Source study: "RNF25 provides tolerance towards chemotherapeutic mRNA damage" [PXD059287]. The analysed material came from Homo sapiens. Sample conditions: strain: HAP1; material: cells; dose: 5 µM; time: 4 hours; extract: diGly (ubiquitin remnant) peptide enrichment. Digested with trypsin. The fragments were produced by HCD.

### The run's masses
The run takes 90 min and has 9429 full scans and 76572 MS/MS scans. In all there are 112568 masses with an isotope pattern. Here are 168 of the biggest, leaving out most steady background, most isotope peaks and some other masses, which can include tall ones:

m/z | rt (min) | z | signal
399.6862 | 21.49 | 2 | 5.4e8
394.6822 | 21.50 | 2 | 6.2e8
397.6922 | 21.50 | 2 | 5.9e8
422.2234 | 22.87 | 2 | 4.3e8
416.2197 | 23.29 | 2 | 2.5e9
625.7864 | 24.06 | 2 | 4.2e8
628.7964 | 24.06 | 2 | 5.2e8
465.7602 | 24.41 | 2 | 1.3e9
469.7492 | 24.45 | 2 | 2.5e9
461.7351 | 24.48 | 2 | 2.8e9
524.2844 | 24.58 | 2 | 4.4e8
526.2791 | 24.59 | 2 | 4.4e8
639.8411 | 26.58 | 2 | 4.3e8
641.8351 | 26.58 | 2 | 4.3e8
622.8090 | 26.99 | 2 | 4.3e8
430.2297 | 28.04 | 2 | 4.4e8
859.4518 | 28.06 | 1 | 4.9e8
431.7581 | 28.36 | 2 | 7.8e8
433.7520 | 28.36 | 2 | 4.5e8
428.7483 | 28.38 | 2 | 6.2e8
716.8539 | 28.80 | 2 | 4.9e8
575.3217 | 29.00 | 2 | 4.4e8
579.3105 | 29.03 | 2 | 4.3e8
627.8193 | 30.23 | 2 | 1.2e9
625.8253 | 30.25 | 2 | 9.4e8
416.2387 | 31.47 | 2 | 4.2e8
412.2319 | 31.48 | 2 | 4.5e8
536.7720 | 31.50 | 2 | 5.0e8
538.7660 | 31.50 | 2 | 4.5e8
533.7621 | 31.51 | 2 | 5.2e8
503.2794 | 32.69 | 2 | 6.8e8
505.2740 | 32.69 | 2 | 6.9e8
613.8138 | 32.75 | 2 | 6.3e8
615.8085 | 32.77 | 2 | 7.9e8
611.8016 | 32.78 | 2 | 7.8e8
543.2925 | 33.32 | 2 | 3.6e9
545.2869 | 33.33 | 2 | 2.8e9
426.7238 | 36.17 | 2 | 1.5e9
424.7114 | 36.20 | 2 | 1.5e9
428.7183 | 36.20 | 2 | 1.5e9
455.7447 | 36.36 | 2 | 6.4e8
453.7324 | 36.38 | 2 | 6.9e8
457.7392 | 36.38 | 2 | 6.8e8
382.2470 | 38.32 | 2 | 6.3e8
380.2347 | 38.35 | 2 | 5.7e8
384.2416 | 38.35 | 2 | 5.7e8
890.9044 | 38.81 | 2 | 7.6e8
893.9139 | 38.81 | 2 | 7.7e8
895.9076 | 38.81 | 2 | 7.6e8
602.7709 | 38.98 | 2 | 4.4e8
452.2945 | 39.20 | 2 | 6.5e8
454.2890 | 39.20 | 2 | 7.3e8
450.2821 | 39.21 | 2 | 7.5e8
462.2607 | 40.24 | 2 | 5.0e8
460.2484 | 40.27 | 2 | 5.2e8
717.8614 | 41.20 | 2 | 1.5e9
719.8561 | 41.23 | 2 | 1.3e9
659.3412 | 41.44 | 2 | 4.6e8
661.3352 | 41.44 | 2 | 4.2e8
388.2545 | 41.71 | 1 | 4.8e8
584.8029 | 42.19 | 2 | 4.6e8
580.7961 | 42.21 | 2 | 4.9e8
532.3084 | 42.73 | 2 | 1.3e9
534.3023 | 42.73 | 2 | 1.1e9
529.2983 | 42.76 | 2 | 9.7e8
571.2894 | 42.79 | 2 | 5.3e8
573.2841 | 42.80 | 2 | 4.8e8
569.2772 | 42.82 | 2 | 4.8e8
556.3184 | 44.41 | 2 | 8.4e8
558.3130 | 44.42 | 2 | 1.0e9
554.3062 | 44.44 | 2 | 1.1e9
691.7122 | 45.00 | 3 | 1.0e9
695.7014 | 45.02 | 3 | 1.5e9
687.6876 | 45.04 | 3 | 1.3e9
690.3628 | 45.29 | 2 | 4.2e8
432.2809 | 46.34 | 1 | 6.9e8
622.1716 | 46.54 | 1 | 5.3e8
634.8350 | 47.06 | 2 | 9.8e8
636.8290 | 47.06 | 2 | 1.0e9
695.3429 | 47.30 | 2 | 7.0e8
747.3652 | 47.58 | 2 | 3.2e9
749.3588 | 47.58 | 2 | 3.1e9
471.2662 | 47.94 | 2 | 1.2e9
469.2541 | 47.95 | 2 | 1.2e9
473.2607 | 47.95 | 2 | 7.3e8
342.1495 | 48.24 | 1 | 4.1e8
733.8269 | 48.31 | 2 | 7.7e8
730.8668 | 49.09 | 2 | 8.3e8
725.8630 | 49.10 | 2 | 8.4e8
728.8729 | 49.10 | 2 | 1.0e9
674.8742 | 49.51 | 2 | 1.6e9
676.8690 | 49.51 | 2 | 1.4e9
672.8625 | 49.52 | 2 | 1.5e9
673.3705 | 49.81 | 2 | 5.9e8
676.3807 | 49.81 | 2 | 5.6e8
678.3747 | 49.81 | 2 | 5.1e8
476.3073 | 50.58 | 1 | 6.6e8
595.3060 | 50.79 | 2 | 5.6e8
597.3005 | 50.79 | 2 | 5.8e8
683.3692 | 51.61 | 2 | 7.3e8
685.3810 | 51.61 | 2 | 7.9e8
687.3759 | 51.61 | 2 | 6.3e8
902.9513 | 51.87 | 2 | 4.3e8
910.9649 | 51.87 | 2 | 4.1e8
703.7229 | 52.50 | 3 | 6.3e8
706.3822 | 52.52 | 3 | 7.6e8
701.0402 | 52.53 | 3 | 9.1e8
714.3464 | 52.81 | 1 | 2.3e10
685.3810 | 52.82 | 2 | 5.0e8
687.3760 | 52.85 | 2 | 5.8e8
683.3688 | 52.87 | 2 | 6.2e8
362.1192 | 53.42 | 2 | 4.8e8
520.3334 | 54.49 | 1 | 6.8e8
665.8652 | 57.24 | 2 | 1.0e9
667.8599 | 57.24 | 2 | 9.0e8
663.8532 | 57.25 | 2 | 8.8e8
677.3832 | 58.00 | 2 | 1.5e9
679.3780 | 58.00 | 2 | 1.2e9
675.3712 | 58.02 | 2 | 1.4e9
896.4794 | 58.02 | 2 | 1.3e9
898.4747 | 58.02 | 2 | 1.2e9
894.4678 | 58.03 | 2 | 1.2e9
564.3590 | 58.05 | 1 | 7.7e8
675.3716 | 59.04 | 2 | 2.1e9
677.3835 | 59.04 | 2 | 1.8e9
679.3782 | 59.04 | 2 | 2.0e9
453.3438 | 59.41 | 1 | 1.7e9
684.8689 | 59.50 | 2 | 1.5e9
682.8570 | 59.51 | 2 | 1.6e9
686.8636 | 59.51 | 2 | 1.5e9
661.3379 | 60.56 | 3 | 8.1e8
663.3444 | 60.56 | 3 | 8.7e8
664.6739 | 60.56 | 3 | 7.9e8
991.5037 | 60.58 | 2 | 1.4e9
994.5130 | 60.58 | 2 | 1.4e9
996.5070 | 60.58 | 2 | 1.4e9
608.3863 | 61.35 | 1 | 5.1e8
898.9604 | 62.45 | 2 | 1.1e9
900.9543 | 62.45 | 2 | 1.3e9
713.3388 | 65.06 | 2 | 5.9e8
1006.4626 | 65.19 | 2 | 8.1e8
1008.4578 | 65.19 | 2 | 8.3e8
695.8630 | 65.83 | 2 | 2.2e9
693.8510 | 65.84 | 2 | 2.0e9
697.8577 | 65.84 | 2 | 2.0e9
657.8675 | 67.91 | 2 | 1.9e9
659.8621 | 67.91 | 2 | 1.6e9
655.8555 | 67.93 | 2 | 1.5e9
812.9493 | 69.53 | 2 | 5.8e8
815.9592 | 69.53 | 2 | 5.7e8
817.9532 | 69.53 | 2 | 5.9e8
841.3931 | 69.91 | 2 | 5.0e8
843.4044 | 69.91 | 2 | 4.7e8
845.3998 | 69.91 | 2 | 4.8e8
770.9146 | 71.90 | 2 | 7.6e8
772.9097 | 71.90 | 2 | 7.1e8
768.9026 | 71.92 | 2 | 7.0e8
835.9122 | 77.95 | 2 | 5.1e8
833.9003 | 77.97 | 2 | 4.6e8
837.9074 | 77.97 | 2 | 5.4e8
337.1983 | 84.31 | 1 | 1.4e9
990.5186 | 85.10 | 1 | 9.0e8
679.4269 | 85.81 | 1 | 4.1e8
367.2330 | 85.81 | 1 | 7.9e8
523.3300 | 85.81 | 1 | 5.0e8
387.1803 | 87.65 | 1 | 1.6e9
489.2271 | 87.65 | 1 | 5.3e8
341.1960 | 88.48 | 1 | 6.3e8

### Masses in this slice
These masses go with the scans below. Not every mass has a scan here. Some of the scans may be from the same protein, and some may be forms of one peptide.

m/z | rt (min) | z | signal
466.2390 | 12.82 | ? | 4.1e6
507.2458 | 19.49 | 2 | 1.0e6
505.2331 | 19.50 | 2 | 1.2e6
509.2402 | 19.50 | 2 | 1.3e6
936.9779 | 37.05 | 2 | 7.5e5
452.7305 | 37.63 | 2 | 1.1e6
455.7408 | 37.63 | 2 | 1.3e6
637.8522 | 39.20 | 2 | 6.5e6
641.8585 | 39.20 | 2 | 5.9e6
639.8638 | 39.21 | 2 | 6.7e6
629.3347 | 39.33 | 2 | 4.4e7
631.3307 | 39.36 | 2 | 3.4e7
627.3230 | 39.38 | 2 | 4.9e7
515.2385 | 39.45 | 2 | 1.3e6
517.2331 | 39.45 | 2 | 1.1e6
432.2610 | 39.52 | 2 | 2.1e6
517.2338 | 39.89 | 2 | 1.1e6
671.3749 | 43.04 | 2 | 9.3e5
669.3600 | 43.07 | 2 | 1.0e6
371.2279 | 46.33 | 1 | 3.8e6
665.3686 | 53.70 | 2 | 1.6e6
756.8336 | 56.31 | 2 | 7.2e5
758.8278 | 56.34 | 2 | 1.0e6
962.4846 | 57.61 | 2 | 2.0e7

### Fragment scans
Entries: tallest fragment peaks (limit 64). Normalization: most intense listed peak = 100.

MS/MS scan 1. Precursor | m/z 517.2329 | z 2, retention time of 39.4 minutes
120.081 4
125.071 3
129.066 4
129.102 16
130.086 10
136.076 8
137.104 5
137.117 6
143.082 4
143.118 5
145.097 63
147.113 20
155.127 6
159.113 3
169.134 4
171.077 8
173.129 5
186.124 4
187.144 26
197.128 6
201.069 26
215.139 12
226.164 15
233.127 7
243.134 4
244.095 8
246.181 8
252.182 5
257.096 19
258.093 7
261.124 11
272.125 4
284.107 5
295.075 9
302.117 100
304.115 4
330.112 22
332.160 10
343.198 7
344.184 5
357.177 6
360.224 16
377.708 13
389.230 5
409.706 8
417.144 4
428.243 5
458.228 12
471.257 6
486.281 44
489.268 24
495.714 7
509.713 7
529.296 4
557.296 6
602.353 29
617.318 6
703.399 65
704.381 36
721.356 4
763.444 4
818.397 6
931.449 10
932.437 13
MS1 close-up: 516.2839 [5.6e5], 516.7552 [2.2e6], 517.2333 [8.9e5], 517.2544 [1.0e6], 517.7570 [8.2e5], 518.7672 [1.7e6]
Ranked matches:
- TC[+125.0477]SMPYAK[+8.0142] [high, 85%]
From: Adenomatous polyposis coli protein (APC, P25054)
Fragment ions: y1 +K[+8.0142] = 155.127, y2 +A = 226.164, y3 +Y = 389.230, y4 +P = 486.281, y5 +M = 617.318, b2 +TC[+125.0477] = 330.112, b3 +S = 417.144, y1-H2O = 137.117, a2 = 302.117, internal PYA = 332.160, immonium Y = 136.076

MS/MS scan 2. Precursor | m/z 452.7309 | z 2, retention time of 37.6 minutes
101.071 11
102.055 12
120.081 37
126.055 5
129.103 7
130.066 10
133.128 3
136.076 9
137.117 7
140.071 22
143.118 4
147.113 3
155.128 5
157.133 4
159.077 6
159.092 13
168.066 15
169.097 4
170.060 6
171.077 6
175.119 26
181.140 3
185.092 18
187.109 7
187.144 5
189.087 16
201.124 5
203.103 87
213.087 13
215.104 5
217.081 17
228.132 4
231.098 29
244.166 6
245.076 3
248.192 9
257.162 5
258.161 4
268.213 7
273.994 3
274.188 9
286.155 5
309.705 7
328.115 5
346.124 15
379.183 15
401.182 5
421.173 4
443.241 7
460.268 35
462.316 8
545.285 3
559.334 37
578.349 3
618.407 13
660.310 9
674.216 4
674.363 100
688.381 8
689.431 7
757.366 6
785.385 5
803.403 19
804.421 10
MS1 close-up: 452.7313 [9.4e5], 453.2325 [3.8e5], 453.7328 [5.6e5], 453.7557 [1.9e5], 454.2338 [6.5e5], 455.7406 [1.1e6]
Ranked matches:
- TEDVWVR [very high, 99%]
From: Adenomatous polyposis coli protein (APC, P25054)
Fragment ions: y1 +R = 175.119, y2 +V = 274.188, y3 +W = 460.268, y4 +V = 559.334, y5 +D = 674.363, y6 +E = 803.403, b2 +TE = 231.098, b3 +D = 346.124, y2-NH3 = 257.162, y3-NH3 = 443.241, b2-H2O = 213.087, b3-H2O = 328.115, a2 = 203.103, internal DV-CO = 187.109, internal DV = 215.104, internal ED-CO = 217.081, internal ED = 245.076, internal VW-CO = 258.161, internal VW = 286.155, internal DVW = 401.182, immonium E = 102.055, immonium W = 159.092

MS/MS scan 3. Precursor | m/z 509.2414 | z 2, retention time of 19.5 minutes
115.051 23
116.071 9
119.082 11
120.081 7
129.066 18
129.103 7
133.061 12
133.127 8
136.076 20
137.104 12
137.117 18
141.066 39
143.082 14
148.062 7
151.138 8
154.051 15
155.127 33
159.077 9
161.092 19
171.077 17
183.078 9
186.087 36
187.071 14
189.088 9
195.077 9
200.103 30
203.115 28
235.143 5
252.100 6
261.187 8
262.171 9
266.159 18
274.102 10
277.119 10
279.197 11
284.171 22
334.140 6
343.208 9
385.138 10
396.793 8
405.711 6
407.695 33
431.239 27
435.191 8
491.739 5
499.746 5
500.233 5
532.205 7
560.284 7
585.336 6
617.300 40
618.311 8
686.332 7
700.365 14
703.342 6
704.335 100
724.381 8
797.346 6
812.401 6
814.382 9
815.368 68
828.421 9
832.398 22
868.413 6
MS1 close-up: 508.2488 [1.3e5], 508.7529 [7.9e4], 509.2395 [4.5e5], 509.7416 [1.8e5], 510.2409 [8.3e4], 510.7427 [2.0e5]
Ranked matches:
- GGAQSGEFEK[+8.0142] [very high, 99%]
From: Adenomatous polyposis coli protein (APC, P25054)
Fragment ions: y1 +K[+8.0142] = 155.127, y2 +E = 284.171, y3 +F = 431.239, y4 +E = 560.284, y5 +G = 617.300, y6 +S = 704.335, y7 +Q = 832.398, b2 +GG = 115.051, b3 +A = 186.087, y1-H2O = 137.117, y2-H2O = 266.159, y6-H2O = 686.332, y7-H2O = 814.382, y7-NH3 = 815.368, y7-H2O++ = 407.695, prec-H2O++ = 500.233, internal GA = 129.066, internal GE-CO = 159.077, internal GE = 187.071, internal AQ = 200.103, internal SGE = 274.102, internal EF = 277.119, internal GEF = 334.140, immonium F = 120.081

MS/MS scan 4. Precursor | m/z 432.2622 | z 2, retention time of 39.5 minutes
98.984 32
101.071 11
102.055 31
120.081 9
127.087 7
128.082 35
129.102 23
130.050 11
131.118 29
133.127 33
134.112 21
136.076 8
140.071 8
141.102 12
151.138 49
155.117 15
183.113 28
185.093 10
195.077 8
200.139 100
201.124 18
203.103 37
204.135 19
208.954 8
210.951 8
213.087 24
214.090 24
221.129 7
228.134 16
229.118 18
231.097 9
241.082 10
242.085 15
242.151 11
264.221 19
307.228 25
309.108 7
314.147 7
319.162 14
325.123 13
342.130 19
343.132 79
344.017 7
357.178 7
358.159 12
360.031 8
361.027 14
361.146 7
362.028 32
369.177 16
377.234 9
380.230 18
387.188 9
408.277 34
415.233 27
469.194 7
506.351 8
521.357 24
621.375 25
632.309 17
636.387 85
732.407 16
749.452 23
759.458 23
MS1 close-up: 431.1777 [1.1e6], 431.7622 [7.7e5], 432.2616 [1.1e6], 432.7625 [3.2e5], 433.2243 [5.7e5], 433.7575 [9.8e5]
Ranked matches:
- NLDITGVK[+4.0251] [very high, 99%]
From: SAFB-like transcription modulator (SLTM, Q9NWH9)
Fragment ions: y1 +K[+4.0251] = 151.138, y3 +GV = 307.228, y4 +T = 408.277, y5 +I = 521.357, y6 +D = 636.387, b2 +NL = 228.134, y1-H2O = 133.127, y1-NH3 = 134.112, a2 = 200.139, internal DITG = 387.188

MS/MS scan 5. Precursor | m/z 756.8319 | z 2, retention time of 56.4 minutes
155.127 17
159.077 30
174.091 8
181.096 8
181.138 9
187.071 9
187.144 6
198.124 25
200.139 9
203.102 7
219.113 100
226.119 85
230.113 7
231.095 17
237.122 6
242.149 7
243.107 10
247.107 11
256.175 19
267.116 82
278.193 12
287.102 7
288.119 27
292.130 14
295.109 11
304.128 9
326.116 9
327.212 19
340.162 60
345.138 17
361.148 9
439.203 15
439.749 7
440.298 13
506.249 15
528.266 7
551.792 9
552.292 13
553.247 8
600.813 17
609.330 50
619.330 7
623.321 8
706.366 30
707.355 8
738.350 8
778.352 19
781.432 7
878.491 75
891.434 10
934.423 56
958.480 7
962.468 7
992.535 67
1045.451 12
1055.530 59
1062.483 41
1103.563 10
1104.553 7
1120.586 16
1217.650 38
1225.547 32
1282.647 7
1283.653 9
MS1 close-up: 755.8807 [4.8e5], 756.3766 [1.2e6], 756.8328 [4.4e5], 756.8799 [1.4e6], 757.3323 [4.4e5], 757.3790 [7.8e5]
Ranked matches:
- TGEYQC[+125.0477]SLC[+125.0477]PR[+6.0201] [high, 90%]
From: Zinc finger protein 646 (ZNF646, O15015)
Fragment ions: y1 +R[+6.0201] = 181.138, y2 +P = 278.193, y3 +C[+125.0477] = 506.249, y4 +L = 619.330, y5 +S = 706.366, y6 +C[+125.0477] = 934.423, y7 +Q = 1062.483, y8 +Y = 1225.547, b2 +TG = 159.077, b3 +E = 288.119, y7-NH3 = 1045.451

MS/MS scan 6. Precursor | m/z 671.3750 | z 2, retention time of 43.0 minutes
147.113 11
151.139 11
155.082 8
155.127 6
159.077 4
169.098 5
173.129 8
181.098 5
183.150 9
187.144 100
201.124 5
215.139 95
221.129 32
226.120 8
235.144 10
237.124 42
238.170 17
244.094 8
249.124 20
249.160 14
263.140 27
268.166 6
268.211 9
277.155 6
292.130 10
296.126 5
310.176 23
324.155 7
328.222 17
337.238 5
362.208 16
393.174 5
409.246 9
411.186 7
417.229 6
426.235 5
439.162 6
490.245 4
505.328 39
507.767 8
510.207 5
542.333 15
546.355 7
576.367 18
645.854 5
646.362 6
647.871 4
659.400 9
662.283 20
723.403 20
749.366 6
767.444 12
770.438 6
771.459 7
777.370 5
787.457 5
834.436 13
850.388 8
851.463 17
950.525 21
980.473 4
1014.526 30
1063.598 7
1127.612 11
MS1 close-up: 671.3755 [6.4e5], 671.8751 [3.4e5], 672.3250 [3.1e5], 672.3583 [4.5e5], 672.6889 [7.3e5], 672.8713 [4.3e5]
Ranked matches:
- TLIYQM[+15.9949]APAVSK[+4.0251] [very high, 99%]
From: Adenomatous polyposis coli protein (APC, P25054)
Fragment ions: y1 +K[+4.0251] = 151.139, y2 +S = 238.170, y3 +V = 337.238, y5 +PA = 505.328, y6 +A = 576.367, y7 +M[+15.9949] = 723.403, y7++ = 362.208, y8 +Q = 851.463, y8++ = 426.235, y9 +Y = 1014.526, y9++ = 507.767, y10 +I = 1127.612, b2 +TL = 215.139, b3 +I = 328.222, y7-CH4SO = 659.400, y8-NH3 = 834.436, y8-H2O++ = 417.229, y9-CH4SO = 950.525, a2 = 187.144, internal AP = 169.098, internal IY-CO = 249.160, internal PAV = 268.166, internal IY = 277.155, internal YQ = 292.130

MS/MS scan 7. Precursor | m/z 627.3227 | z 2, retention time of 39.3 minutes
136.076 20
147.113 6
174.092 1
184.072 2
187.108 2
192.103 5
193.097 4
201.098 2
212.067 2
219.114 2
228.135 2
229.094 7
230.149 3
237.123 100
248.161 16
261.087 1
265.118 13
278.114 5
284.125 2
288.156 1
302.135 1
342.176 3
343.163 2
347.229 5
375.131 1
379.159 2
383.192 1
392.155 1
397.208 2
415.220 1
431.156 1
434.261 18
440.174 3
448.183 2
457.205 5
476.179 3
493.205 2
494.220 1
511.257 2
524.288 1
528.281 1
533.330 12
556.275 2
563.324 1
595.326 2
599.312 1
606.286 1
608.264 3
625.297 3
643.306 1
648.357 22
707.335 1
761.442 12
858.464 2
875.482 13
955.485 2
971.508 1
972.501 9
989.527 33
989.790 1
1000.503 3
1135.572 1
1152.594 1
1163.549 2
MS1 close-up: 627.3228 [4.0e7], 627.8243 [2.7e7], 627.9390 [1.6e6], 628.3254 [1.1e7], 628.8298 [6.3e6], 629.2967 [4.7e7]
Ranked matches:
- TYNNLDVSVTK [very high, 99%]
From: 5'-AMP-activated protein kinase subunit gamma-1 (PRKAG1, P54619)
Fragment ions: y1 +K = 147.113, y2 +T = 248.161, y3 +V = 347.229, y4 +S = 434.261, y5 +V = 533.330, y6 +D = 648.357, y7 +L = 761.442, y8 +N = 875.482, y9 +N = 989.527, y10 +Y = 1152.594, b2 +TY = 265.118, b3 +N = 379.159, b4 +N = 493.205, b5 +L = 606.286, y2-H2O = 230.149, y8-NH3 = 858.464, y9-H2O = 971.508, y9-NH3 = 972.501, y10-NH3 = 1135.572, b4-NH3 = 476.179, a2 = 237.123, internal VS = 187.108, internal NN-CO = 201.098, internal NL = 228.135, internal NN = 229.094, internal YN = 278.114, internal DVS-H2O = 284.125, internal SVT = 288.156, internal DVS = 302.135, internal NNL = 342.176, internal NLD = 343.163, internal YNN = 392.155, internal LDVS = 415.220, internal NNLD = 457.205, immonium Y = 136.076

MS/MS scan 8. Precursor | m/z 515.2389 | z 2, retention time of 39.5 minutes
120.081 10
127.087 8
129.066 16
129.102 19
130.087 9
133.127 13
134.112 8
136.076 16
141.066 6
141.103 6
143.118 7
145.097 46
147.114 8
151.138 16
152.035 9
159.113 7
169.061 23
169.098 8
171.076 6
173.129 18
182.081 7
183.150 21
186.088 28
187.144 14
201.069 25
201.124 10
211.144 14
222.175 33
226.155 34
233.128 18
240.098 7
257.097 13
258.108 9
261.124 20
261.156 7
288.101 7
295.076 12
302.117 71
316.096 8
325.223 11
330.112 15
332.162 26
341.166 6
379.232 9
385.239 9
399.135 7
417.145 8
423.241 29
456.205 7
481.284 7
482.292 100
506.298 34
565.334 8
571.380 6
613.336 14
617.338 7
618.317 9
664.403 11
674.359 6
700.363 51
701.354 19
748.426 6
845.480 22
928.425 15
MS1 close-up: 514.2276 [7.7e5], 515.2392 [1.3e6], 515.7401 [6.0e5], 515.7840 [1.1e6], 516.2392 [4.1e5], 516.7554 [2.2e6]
Relative to scan 1, the neutral mass is about 3.99 Da lighter. Recurring here: scan 1's b2 and b3. Moved by the same mass: that scan's y1 to 151.138, y2 to 222.175, y3 to 385.239, y4 to 482.292, y5 to 613.336.
Ranked matches:
- TC[+125.0477]SMPYAK[+4.0251] [high, 90%]
From: Adenomatous polyposis coli protein (APC, P25054)
Fragment ions: y1 +K[+4.0251] = 151.138, y2 +A = 222.175, y3 +Y = 385.239, y4 +P = 482.292, y5 +M = 613.336, y6 +S = 700.363, y7 +C[+125.0477] = 928.425, b2 +TC[+125.0477] = 330.112, b3 +S = 417.145, y1-H2O = 133.127, y1-NH3 = 134.112, y7-NH3++ = 456.205, b3-H2O = 399.135, a2 = 302.117, internal PYA = 332.162, immonium Y = 136.076

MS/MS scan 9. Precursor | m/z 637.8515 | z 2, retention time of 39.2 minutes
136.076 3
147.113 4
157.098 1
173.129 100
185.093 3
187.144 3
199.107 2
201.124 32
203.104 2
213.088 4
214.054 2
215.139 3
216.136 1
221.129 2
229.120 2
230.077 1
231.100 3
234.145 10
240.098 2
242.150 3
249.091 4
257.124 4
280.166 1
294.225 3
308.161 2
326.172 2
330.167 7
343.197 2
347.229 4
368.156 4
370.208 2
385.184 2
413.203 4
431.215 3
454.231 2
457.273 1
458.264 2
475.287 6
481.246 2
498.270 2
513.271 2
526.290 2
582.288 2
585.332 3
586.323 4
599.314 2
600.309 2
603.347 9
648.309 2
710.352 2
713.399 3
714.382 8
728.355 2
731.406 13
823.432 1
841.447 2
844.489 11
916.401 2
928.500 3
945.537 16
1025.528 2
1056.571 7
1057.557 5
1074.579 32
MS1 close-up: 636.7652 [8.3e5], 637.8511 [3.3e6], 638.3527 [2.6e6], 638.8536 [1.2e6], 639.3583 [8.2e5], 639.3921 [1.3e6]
Ranked matches:
- TVETLQQQLSK [very high, 99%]
From: GRIP and coiled-coil domain-containing protein 2 (GCC2, Q8IWJ2)
Fragment ions: y1 +K = 147.113, y2 +S = 234.145, y3 +L = 347.229, y4 +Q = 475.287, y5 +Q = 603.347, y6 +Q = 731.406, y7 +L = 844.489, y8 +T = 945.537, y9 +E = 1074.579, b2 +TV = 201.124, b3 +E = 330.167, b4 +T = 431.215, y2-H2O = 216.136, y4-H2O = 457.273, y4-NH3 = 458.264, y5-H2O = 585.332, y5-NH3 = 586.323, y6-H2O = 713.399, y6-NH3 = 714.382, y9-H2O = 1056.571, y9-NH3 = 1057.557, b4-H2O = 413.203, b5-H2O = 526.290, a2 = 173.129, internal TL-CO = 187.144, internal ET-CO = 203.104, internal ET-H2O = 213.088, internal TL = 215.139, internal VE = 229.120, internal ET = 231.100, internal LQ = 242.150, internal QQ = 257.124, internal TLQ = 343.197, internal LQQ = 370.208, internal QQQ = 385.184, internal LQQQ = 498.270

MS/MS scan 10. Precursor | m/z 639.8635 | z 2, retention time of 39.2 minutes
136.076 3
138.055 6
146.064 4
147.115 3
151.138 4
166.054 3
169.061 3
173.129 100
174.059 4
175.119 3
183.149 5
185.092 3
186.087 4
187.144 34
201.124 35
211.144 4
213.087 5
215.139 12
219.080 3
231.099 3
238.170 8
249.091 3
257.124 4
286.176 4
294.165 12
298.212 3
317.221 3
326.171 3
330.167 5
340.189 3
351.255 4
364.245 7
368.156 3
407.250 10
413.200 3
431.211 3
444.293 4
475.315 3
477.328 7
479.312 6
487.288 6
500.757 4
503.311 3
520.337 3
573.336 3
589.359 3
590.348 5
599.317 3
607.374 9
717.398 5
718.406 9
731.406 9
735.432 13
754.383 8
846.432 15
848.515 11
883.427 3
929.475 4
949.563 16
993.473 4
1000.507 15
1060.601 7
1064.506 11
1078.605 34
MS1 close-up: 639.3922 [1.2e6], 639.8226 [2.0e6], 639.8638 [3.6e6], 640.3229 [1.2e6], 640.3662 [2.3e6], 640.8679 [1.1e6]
Against scan 9, this peptide measures about 4.02 Da heavier. Recurring here: that scan's b2, b3 and b4. Moved by the same mass: that scan's y1 to 151.138, y2 to 238.170, y3 to 351.255, y4 to 479.312, y5 to 607.374.
Ranked matches:
- TVETLQQQLSK[+4.0251] [very high, 99%]
From: GRIP and coiled-coil domain-containing protein 2 (GCC2, Q8IWJ2)
Fragment ions: y1 +K[+4.0251] = 151.138, y2 +S = 238.170, y3 +L = 351.255, y4 +Q = 479.312, y5 +Q = 607.374, y6 +Q = 735.432, y7 +L = 848.515, y8 +T = 949.563, y9 +E = 1078.605, b2 +TV = 201.124, b3 +E = 330.167, b4 +T = 431.211, y5-H2O = 589.359, y5-NH3 = 590.348, y6-NH3 = 718.406, y9-H2O = 1060.601, b4-H2O = 413.200, a2 = 173.129, internal TL-CO = 187.144, internal ET-H2O = 213.087, internal TL = 215.139, internal ET = 231.099, internal QQ = 257.124

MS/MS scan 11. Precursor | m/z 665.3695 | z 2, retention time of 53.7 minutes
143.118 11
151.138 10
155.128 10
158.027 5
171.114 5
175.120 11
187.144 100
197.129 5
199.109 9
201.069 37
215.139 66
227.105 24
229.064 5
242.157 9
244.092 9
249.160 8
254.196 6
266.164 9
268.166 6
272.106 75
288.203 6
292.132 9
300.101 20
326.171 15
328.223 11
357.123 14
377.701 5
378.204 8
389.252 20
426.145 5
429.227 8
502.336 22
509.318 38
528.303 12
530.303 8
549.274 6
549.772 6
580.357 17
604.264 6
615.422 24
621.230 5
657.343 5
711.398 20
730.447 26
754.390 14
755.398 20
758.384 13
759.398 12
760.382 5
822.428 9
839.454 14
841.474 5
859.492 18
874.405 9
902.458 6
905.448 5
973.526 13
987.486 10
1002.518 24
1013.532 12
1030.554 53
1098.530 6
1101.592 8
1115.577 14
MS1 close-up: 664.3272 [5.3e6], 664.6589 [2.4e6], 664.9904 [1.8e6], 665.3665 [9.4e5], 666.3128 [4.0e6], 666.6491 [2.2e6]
Relative to scan 6, this peptide measures about 12.01 Da lighter. Recurring here: scan 6's b2 and b3. Shifted by that mass: scan 6's y7 to 711.398, y8 to 839.454, y9 to 1002.518.
Ranked matches:
- TLIYQMAPAVSK[+8.0142] [very high, 99%]
From: Adenomatous polyposis coli protein (APC, P25054)
Fragment ions: y1 +K[+8.0142] = 155.128, y2 +S = 242.157, y5 +PAV = 509.318, y6 +A = 580.357, y7 +M = 711.398, y8 +Q = 839.454, y9 +Y = 1002.518, b2 +TL = 215.139, b3 +I = 328.223, y8-NH3 = 822.428, b2-H2O = 197.129, a2 = 187.144, internal PAV = 268.166

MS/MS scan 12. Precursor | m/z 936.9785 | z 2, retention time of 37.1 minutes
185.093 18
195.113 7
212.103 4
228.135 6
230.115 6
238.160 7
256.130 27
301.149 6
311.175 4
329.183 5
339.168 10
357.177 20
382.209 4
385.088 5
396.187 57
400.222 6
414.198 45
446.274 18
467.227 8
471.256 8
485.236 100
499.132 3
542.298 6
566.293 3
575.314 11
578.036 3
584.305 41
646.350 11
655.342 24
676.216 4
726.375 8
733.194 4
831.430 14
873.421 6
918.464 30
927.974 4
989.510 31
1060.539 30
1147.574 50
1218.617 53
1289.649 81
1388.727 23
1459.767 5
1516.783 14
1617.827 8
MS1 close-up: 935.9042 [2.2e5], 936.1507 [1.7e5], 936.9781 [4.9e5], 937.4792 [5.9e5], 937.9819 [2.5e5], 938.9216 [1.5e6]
Ranked matches:
- [+42.0106]-AAATGAVAASAASGQAEGK[+114.0429]K [very high, 99%]
From: SAFB-like transcription modulator (SLTM, Q9NWH9)
Fragment ions: y3 +GK[+114.0429]K = 446.274, y4 +E = 575.314, y5 +A = 646.350, y7 +GQ = 831.430, y8 +S = 918.464, y9 +A = 989.510, y10 +A = 1060.539, y11 +S = 1147.574, y12 +A = 1218.617, y13 +A = 1289.649, y14 +V = 1388.727, y15 +A = 1459.767, y16 +G = 1516.783, y17 +T = 1617.827, b2 +[+42.0106]-AA = 185.093, b3 +A = 256.130, b4 +T = 357.177, b5 +G = 414.198, b6 +A = 485.236, b7 +V = 584.305, b8 +A = 655.342, b9 +A = 726.375, b4-H2O = 339.168, b5-H2O = 396.187, b6-H2O = 467.227, b7-H2O = 566.293, a3 = 228.135, a4 = 329.183, prec-H2O++ = 927.974, internal ATG-H2O = 212.103, internal ATG = 230.115, internal AATG = 301.149

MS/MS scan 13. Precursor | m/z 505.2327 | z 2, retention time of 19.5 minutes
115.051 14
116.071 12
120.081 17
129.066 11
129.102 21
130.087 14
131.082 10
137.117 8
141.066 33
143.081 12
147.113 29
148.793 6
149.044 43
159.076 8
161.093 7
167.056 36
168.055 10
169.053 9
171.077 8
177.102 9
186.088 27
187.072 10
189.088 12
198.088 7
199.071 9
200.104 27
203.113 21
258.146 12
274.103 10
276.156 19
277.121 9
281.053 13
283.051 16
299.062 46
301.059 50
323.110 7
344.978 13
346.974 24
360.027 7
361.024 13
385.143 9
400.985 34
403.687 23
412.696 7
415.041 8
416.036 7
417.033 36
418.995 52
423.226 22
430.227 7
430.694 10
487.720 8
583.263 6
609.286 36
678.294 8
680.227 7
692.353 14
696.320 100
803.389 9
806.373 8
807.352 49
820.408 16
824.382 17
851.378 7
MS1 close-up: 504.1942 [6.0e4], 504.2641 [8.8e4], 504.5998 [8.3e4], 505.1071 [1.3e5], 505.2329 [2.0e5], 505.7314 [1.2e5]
Against scan 3, the neutral mass is about 8.02 Da lighter. Recurring here: scan 3's b2 and b3. Shifted by that mass: scan 3's y1 to 147.113, y2 to 276.156, y3 to 423.226, y5 to 609.286, y6 to 696.320.
Ranked matches:
- GGAQSGEFEK [very high, 99%]
From: Adenomatous polyposis coli protein (APC, P25054)
Fragment ions: y1 +K = 147.113, y2 +E = 276.156, y3 +F = 423.226, y5 +GE = 609.286, y6 +S = 696.320, y7 +Q = 824.382, y7++ = 412.696, b2 +GG = 115.051, b3 +A = 186.088, y1-H2O = 129.102, y1-NH3 = 130.087, y2-H2O = 258.146, y7-H2O = 806.373, y7-NH3 = 807.352, y7-H2O++ = 403.687, internal SGE = 274.103, immonium F = 120.081

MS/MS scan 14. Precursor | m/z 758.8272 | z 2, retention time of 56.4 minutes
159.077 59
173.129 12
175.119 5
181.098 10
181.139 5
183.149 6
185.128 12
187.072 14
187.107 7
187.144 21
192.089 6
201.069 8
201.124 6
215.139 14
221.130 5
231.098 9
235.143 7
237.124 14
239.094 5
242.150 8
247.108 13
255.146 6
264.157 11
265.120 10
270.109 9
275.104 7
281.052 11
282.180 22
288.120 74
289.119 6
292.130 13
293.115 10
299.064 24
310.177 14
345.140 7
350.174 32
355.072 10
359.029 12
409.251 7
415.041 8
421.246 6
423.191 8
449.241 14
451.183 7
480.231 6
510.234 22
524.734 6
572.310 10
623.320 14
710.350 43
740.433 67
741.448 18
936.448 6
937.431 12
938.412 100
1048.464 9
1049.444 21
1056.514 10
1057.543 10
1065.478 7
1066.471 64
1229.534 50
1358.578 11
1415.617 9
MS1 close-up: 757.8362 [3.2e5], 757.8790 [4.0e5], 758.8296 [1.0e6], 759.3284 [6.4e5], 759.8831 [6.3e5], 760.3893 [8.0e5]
Against scan 5, the neutral mass is about 3.99 Da heavier. Recurring here: scan 5's b2 and b3. Shifted by that mass: scan 5's y1 to 185.128, y2 to 282.180, y3 to 510.234, y4 to 623.320, y5 to 710.350.
Ranked matches:
- TGEYQC[+125.0477]SLC[+125.0477]PR[+10.0083] [high, 90%]
From: Zinc finger protein 646 (ZNF646, O15015)
Fragment ions: y1 +R[+10.0083] = 185.128, y2 +P = 282.180, y3 +C[+125.0477] = 510.234, y4 +L = 623.320, y5 +S = 710.350, y6 +C[+125.0477] = 938.412, y7 +Q = 1066.471, y8 +Y = 1229.534, y9 +E = 1358.578, b2 +TG = 159.077, b3 +E = 288.120, b4 +Y = 451.183, y7-H2O = 1048.464, y7-NH3 = 1049.444, y7-H2O++ = 524.734, b3-H2O = 270.109, a4 = 423.191, internal SL-CO = 173.129, internal GE = 187.072, internal SL = 201.124, internal EY-CO = 265.120, internal EY-H2O = 275.104, internal YQ = 292.130, internal EY = 293.115

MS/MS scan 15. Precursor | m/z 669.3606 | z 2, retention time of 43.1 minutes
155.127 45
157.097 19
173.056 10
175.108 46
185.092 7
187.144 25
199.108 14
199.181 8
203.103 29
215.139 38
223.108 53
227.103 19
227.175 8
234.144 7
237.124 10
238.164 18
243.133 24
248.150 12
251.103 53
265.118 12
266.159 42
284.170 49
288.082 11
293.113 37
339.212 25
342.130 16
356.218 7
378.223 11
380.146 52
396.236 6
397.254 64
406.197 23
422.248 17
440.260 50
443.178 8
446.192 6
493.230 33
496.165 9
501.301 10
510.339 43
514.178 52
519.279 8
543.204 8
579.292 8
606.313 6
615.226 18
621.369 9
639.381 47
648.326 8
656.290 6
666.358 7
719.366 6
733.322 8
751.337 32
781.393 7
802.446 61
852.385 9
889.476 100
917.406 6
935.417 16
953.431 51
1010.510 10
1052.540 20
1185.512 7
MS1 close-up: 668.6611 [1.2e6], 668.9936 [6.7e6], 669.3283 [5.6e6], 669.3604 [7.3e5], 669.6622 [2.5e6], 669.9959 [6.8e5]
Compared with scan 6, this peptide measures about 4.03 Da lighter. Recurring here: that scan's b2. Shifted by that mass: that scan's y2 to 234.144, y5 to 501.301, y7 to 719.366, y9 to 1010.510.
Ranked matches:
- TLIYQM[+15.9949]APAVSK [high, 90%]
From: Adenomatous polyposis coli protein (APC, P25054)
Fragment ions: y2 +SK = 234.144, y5 +PAV = 501.301, y7 +M[+15.9949]A = 719.366, y9 +YQ = 1010.510, b2 +TL = 215.139, a2 = 187.144

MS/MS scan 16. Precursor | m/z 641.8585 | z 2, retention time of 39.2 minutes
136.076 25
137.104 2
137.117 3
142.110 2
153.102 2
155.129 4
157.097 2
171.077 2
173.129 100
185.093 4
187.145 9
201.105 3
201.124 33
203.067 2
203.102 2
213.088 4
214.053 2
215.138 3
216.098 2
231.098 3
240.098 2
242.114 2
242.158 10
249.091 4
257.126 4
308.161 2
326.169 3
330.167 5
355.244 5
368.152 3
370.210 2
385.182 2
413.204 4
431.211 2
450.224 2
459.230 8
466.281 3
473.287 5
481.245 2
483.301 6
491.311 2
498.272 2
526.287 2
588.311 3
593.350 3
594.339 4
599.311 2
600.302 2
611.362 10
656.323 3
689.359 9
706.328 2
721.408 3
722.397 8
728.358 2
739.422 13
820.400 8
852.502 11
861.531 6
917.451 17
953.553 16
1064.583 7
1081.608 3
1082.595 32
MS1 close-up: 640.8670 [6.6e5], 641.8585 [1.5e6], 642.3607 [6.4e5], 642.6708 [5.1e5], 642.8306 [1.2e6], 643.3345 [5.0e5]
Against scan 9, the neutral mass is about 8.01 Da heavier. The peaks in common include that scan's b2, b3 and b4. Shifted by that mass: scan 9's y1 to 155.129, y2 to 242.158, y3 to 355.244, y4 to 483.301, y5 to 611.362.
Ranked matches:
- TVETLQQQLSK[+8.0142] [very high, 99%]
From: GRIP and coiled-coil domain-containing protein 2 (GCC2, Q8IWJ2)
Fragment ions: y1 +K[+8.0142] = 155.129, y2 +S = 242.158, y3 +L = 355.244, y4 +Q = 483.301, y5 +Q = 611.362, y6 +Q = 739.422, y6++ = 370.210, y7 +L = 852.502, y8 +T = 953.553, y9 +E = 1082.595, b2 +TV = 201.124, b3 +E = 330.167, b4 +T = 431.211, y1-H2O = 137.117, y4-NH3 = 466.281, y5-H2O = 593.350, y5-NH3 = 594.339, y6-H2O = 721.408, y6-NH3 = 722.397, y9-H2O = 1064.583, b4-H2O = 413.204, b5-H2O = 526.287, a2 = 173.129, internal TL-CO = 187.145, internal ET-CO = 203.102, internal ET-H2O = 213.088, internal TL = 215.138, internal ET = 231.098, internal QQ = 257.126, internal QQQ = 385.182

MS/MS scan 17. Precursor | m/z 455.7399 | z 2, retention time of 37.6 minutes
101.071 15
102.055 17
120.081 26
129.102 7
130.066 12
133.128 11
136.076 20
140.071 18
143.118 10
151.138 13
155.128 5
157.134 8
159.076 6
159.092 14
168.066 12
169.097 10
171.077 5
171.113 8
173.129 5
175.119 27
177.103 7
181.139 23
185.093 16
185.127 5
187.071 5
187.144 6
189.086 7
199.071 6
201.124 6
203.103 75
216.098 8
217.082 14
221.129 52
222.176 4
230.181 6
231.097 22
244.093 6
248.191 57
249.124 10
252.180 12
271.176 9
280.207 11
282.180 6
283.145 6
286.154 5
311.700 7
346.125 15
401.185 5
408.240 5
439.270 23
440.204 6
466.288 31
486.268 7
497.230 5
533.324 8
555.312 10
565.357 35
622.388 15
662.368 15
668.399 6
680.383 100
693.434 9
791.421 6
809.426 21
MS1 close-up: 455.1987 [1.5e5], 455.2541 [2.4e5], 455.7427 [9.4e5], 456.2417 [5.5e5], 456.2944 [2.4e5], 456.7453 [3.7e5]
Against scan 2, this peptide measures about 6.02 Da heavier. Shared peaks include scan 2's b2 and b3. Moved by the same mass: that scan's y1 to 181.139, y2 to 280.207, y3 to 466.288, y4 to 565.357, y5 to 680.383.
Ranked matches:
- TEDVWVR[+6.0201] [very high, 99%]
From: Adenomatous polyposis coli protein (APC, P25054)
Fragment ions: y1 +R[+6.0201] = 181.139, y2 +V = 280.207, y3 +W = 466.288, y4 +V = 565.357, y5 +D = 680.383, y6 +E = 809.426, b2 +TE = 231.097, b3 +D = 346.125, y5-H2O = 662.368, y6-H2O = 791.421, a2 = 203.103, internal DVW = 401.185, immonium E = 102.055, immonium W = 159.092

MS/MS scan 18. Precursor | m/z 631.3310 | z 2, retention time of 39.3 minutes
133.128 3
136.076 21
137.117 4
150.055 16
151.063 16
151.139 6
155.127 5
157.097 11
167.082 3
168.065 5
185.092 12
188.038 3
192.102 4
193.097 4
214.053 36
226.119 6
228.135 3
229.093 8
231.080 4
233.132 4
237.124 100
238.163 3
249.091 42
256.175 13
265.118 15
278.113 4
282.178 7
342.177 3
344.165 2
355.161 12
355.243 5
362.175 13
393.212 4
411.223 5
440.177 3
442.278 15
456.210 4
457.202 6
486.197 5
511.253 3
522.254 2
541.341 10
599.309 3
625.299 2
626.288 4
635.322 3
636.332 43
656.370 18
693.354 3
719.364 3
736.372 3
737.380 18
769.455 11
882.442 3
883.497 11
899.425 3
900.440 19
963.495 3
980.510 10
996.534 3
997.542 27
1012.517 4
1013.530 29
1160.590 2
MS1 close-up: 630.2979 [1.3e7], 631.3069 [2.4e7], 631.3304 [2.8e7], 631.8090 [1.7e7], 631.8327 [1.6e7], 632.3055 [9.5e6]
Relative to scan 7, the neutral mass is about 8.02 Da heavier. Recurring here: that scan's b2. Shifted by that mass: scan 7's y1 to 155.127, y2 to 256.175, y3 to 355.243, y4 to 442.278, y5 to 541.341.
Ranked matches:
- TYNNLDVSVTK[+8.0142] [very high, 99%]
From: 5'-AMP-activated protein kinase subunit gamma-1 (PRKAG1, P54619)
Fragment ions: y1 +K[+8.0142] = 155.127, y2 +T = 256.175, y3 +V = 355.243, y4 +S = 442.278, y5 +V = 541.341, y6 +D = 656.370, y7 +L = 769.455, y8 +N = 883.497, y9 +N = 997.542, b2 +TY = 265.118, y1-H2O = 137.117, y2-H2O = 238.163, y9-NH3 = 980.510, a2 = 237.124, internal NNL = 342.177, internal NNLD = 457.202, immonium Y = 136.076

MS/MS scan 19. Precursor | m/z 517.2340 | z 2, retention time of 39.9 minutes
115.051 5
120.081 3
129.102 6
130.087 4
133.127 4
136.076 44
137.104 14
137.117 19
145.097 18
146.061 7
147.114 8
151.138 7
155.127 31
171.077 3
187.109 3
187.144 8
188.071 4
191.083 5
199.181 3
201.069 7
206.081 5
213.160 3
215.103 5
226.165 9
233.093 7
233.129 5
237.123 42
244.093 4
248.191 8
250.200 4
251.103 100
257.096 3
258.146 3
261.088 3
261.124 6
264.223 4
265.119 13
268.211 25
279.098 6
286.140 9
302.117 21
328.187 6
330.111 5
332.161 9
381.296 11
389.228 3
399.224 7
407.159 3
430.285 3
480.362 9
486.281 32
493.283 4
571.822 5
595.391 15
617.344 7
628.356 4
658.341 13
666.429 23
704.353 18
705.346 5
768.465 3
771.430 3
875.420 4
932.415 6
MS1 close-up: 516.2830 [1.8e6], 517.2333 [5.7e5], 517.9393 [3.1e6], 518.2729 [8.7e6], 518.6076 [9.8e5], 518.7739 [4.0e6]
The same precursor as scan 1 and at about the same time. Recurring here: scan 1's b2, y1, y2, y3 and y4.
Ranked matches:
- TC[+125.0477]SMPYAK[+8.0142] [high, 85%]
From: Adenomatous polyposis coli protein (APC, P25054)
Fragment ions: y1 +K[+8.0142] = 155.127, y2 +A = 226.165, y3 +Y = 389.228, y4 +P = 486.281, y6 +SM = 704.353, y7 +C[+125.0477] = 932.415, b2 +TC[+125.0477] = 330.111, y1-H2O = 137.117, a2 = 302.117, internal PYA = 332.161, immonium Y = 136.076

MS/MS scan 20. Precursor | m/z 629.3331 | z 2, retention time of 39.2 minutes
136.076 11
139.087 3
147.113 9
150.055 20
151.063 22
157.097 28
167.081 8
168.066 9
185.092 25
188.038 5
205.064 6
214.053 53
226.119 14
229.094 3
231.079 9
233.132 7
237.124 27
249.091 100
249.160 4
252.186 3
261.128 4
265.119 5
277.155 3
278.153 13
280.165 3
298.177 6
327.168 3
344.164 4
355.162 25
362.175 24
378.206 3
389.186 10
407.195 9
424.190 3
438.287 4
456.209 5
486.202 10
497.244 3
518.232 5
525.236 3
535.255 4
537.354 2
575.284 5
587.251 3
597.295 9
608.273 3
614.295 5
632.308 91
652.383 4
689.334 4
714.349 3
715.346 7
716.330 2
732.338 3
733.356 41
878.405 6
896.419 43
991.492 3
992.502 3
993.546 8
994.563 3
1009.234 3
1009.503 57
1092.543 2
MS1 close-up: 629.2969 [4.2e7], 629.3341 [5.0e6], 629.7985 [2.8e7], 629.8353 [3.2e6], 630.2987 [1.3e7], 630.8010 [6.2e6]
Ranked matches:
- TYNNLDVSVTK[+4.0251] [very low, 30%]
From: 5'-AMP-activated protein kinase subunit gamma-1 (PRKAG1, P54619), if the peptide is right
Fragment ions: y2 +TK[+4.0251] = 252.186, y4 +SV = 438.287, y5 +V = 537.354, y6 +D = 652.383, y9 +NNL = 993.546, b2 +TY = 265.119, a2 = 237.124, immonium Y = 136.076

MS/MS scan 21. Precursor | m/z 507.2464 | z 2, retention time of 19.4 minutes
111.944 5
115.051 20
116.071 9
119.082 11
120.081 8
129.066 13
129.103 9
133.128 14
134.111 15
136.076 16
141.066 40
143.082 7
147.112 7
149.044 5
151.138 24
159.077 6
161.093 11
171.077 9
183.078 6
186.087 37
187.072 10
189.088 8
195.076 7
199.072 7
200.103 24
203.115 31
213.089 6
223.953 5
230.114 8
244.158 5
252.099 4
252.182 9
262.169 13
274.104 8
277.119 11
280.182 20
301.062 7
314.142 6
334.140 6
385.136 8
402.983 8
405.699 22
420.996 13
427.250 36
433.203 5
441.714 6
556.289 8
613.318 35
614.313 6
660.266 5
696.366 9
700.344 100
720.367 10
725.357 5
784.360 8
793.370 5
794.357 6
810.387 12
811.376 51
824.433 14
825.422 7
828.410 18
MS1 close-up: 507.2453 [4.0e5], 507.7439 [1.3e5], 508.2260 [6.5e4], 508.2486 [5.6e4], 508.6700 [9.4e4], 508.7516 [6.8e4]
Compared with scan 13, the neutral mass is about 4.03 Da heavier. Shared peaks include scan 13's b2 and b3. Shifted by that mass: that scan's y1 to 151.138, y2 to 280.182, y3 to 427.250, y5 to 613.318, y6 to 700.344.
Ranked matches:
- GGAQSGEFEK[+4.0251] [very high, 99%]
From: Adenomatous polyposis coli protein (APC, P25054)
Fragment ions: y1 +K[+4.0251] = 151.138, y2 +E = 280.182, y3 +F = 427.250, y4 +E = 556.289, y5 +G = 613.318, y6 +S = 700.344, y7 +Q = 828.410, b2 +GG = 115.051, b3 +A = 186.087, b4 +Q = 314.142, y1-H2O = 133.128, y1-NH3 = 134.111, y2-H2O = 262.169, y7-H2O = 810.387, y7-NH3 = 811.376, y7-H2O++ = 405.699, y8-NH3++ = 441.714, internal GA = 129.066, internal GE-CO = 159.077, internal GE = 187.072, internal AQ = 200.103, internal SGE = 274.104, internal EF = 277.119, internal GEF = 334.140, immonium F = 120.081

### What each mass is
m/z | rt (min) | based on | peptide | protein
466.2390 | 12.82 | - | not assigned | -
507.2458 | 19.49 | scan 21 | GGAQSGEFEK[+4.0251] | APC
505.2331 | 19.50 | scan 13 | GGAQSGEFEK | APC
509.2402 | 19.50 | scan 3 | GGAQSGEFEK[+8.0142] | APC
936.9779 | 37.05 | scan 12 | [+42.0106]-AAATGAVAASAASGQAEGK[+114.0429]K | SLTM
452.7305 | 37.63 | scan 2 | TEDVWVR | APC
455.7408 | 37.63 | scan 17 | TEDVWVR[+6.0201] | APC
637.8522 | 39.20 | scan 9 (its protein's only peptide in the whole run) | TVETLQQQLSK | GCC2 (rests on one peptide)
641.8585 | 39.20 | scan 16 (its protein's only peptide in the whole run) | TVETLQQQLSK[+8.0142] | GCC2 (rests on one peptide)
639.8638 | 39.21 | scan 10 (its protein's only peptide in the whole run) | TVETLQQQLSK[+4.0251] | GCC2 (rests on one peptide)
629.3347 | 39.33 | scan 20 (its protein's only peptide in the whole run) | TYNNLDVSVTK[+4.0251] (only a guess) | PRKAG1, if the peptide is right (rests on one peptide)
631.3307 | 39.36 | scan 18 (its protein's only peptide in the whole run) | TYNNLDVSVTK[+8.0142] | PRKAG1 (rests on one peptide)
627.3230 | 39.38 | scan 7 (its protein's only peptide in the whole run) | TYNNLDVSVTK | PRKAG1 (rests on one peptide)
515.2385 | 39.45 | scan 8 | TC[+125.0477]SMPYAK[+4.0251] | APC
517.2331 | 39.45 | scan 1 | TC[+125.0477]SMPYAK[+8.0142] | APC
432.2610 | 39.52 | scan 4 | NLDITGVK[+4.0251] | SLTM
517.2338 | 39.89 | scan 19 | TC[+125.0477]SMPYAK[+8.0142] | APC
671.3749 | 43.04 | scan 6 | TLIYQM[+15.9949]APAVSK[+4.0251] | APC
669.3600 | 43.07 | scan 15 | TLIYQM[+15.9949]APAVSK | APC
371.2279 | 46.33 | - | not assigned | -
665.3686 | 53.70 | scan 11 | TLIYQMAPAVSK[+8.0142] | APC
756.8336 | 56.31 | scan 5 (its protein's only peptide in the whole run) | TGEYQC[+125.0477]SLC[+125.0477]PR[+6.0201] | ZNF646 (rests on one peptide)
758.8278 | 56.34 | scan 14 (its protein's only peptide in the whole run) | TGEYQC[+125.0477]SLC[+125.0477]PR[+10.0083] | ZNF646 (rests on one peptide)
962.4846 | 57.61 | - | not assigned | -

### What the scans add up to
- Scans 1, 2, 3, 6, 8, 11, 13, 15, 17, 19 and 21: 4 peptides of Adenomatous polyposis coli protein (APC, P25054). These scans cover residues 946-953, 1677-1686 and 2642-2660 of its 2843 residues.
- Scans 4 and 12: 2 peptides of SAFB-like transcription modulator (SLTM, Q9NWH9). These scans cover residues 2-21 and 38-45 of its 1034 residues.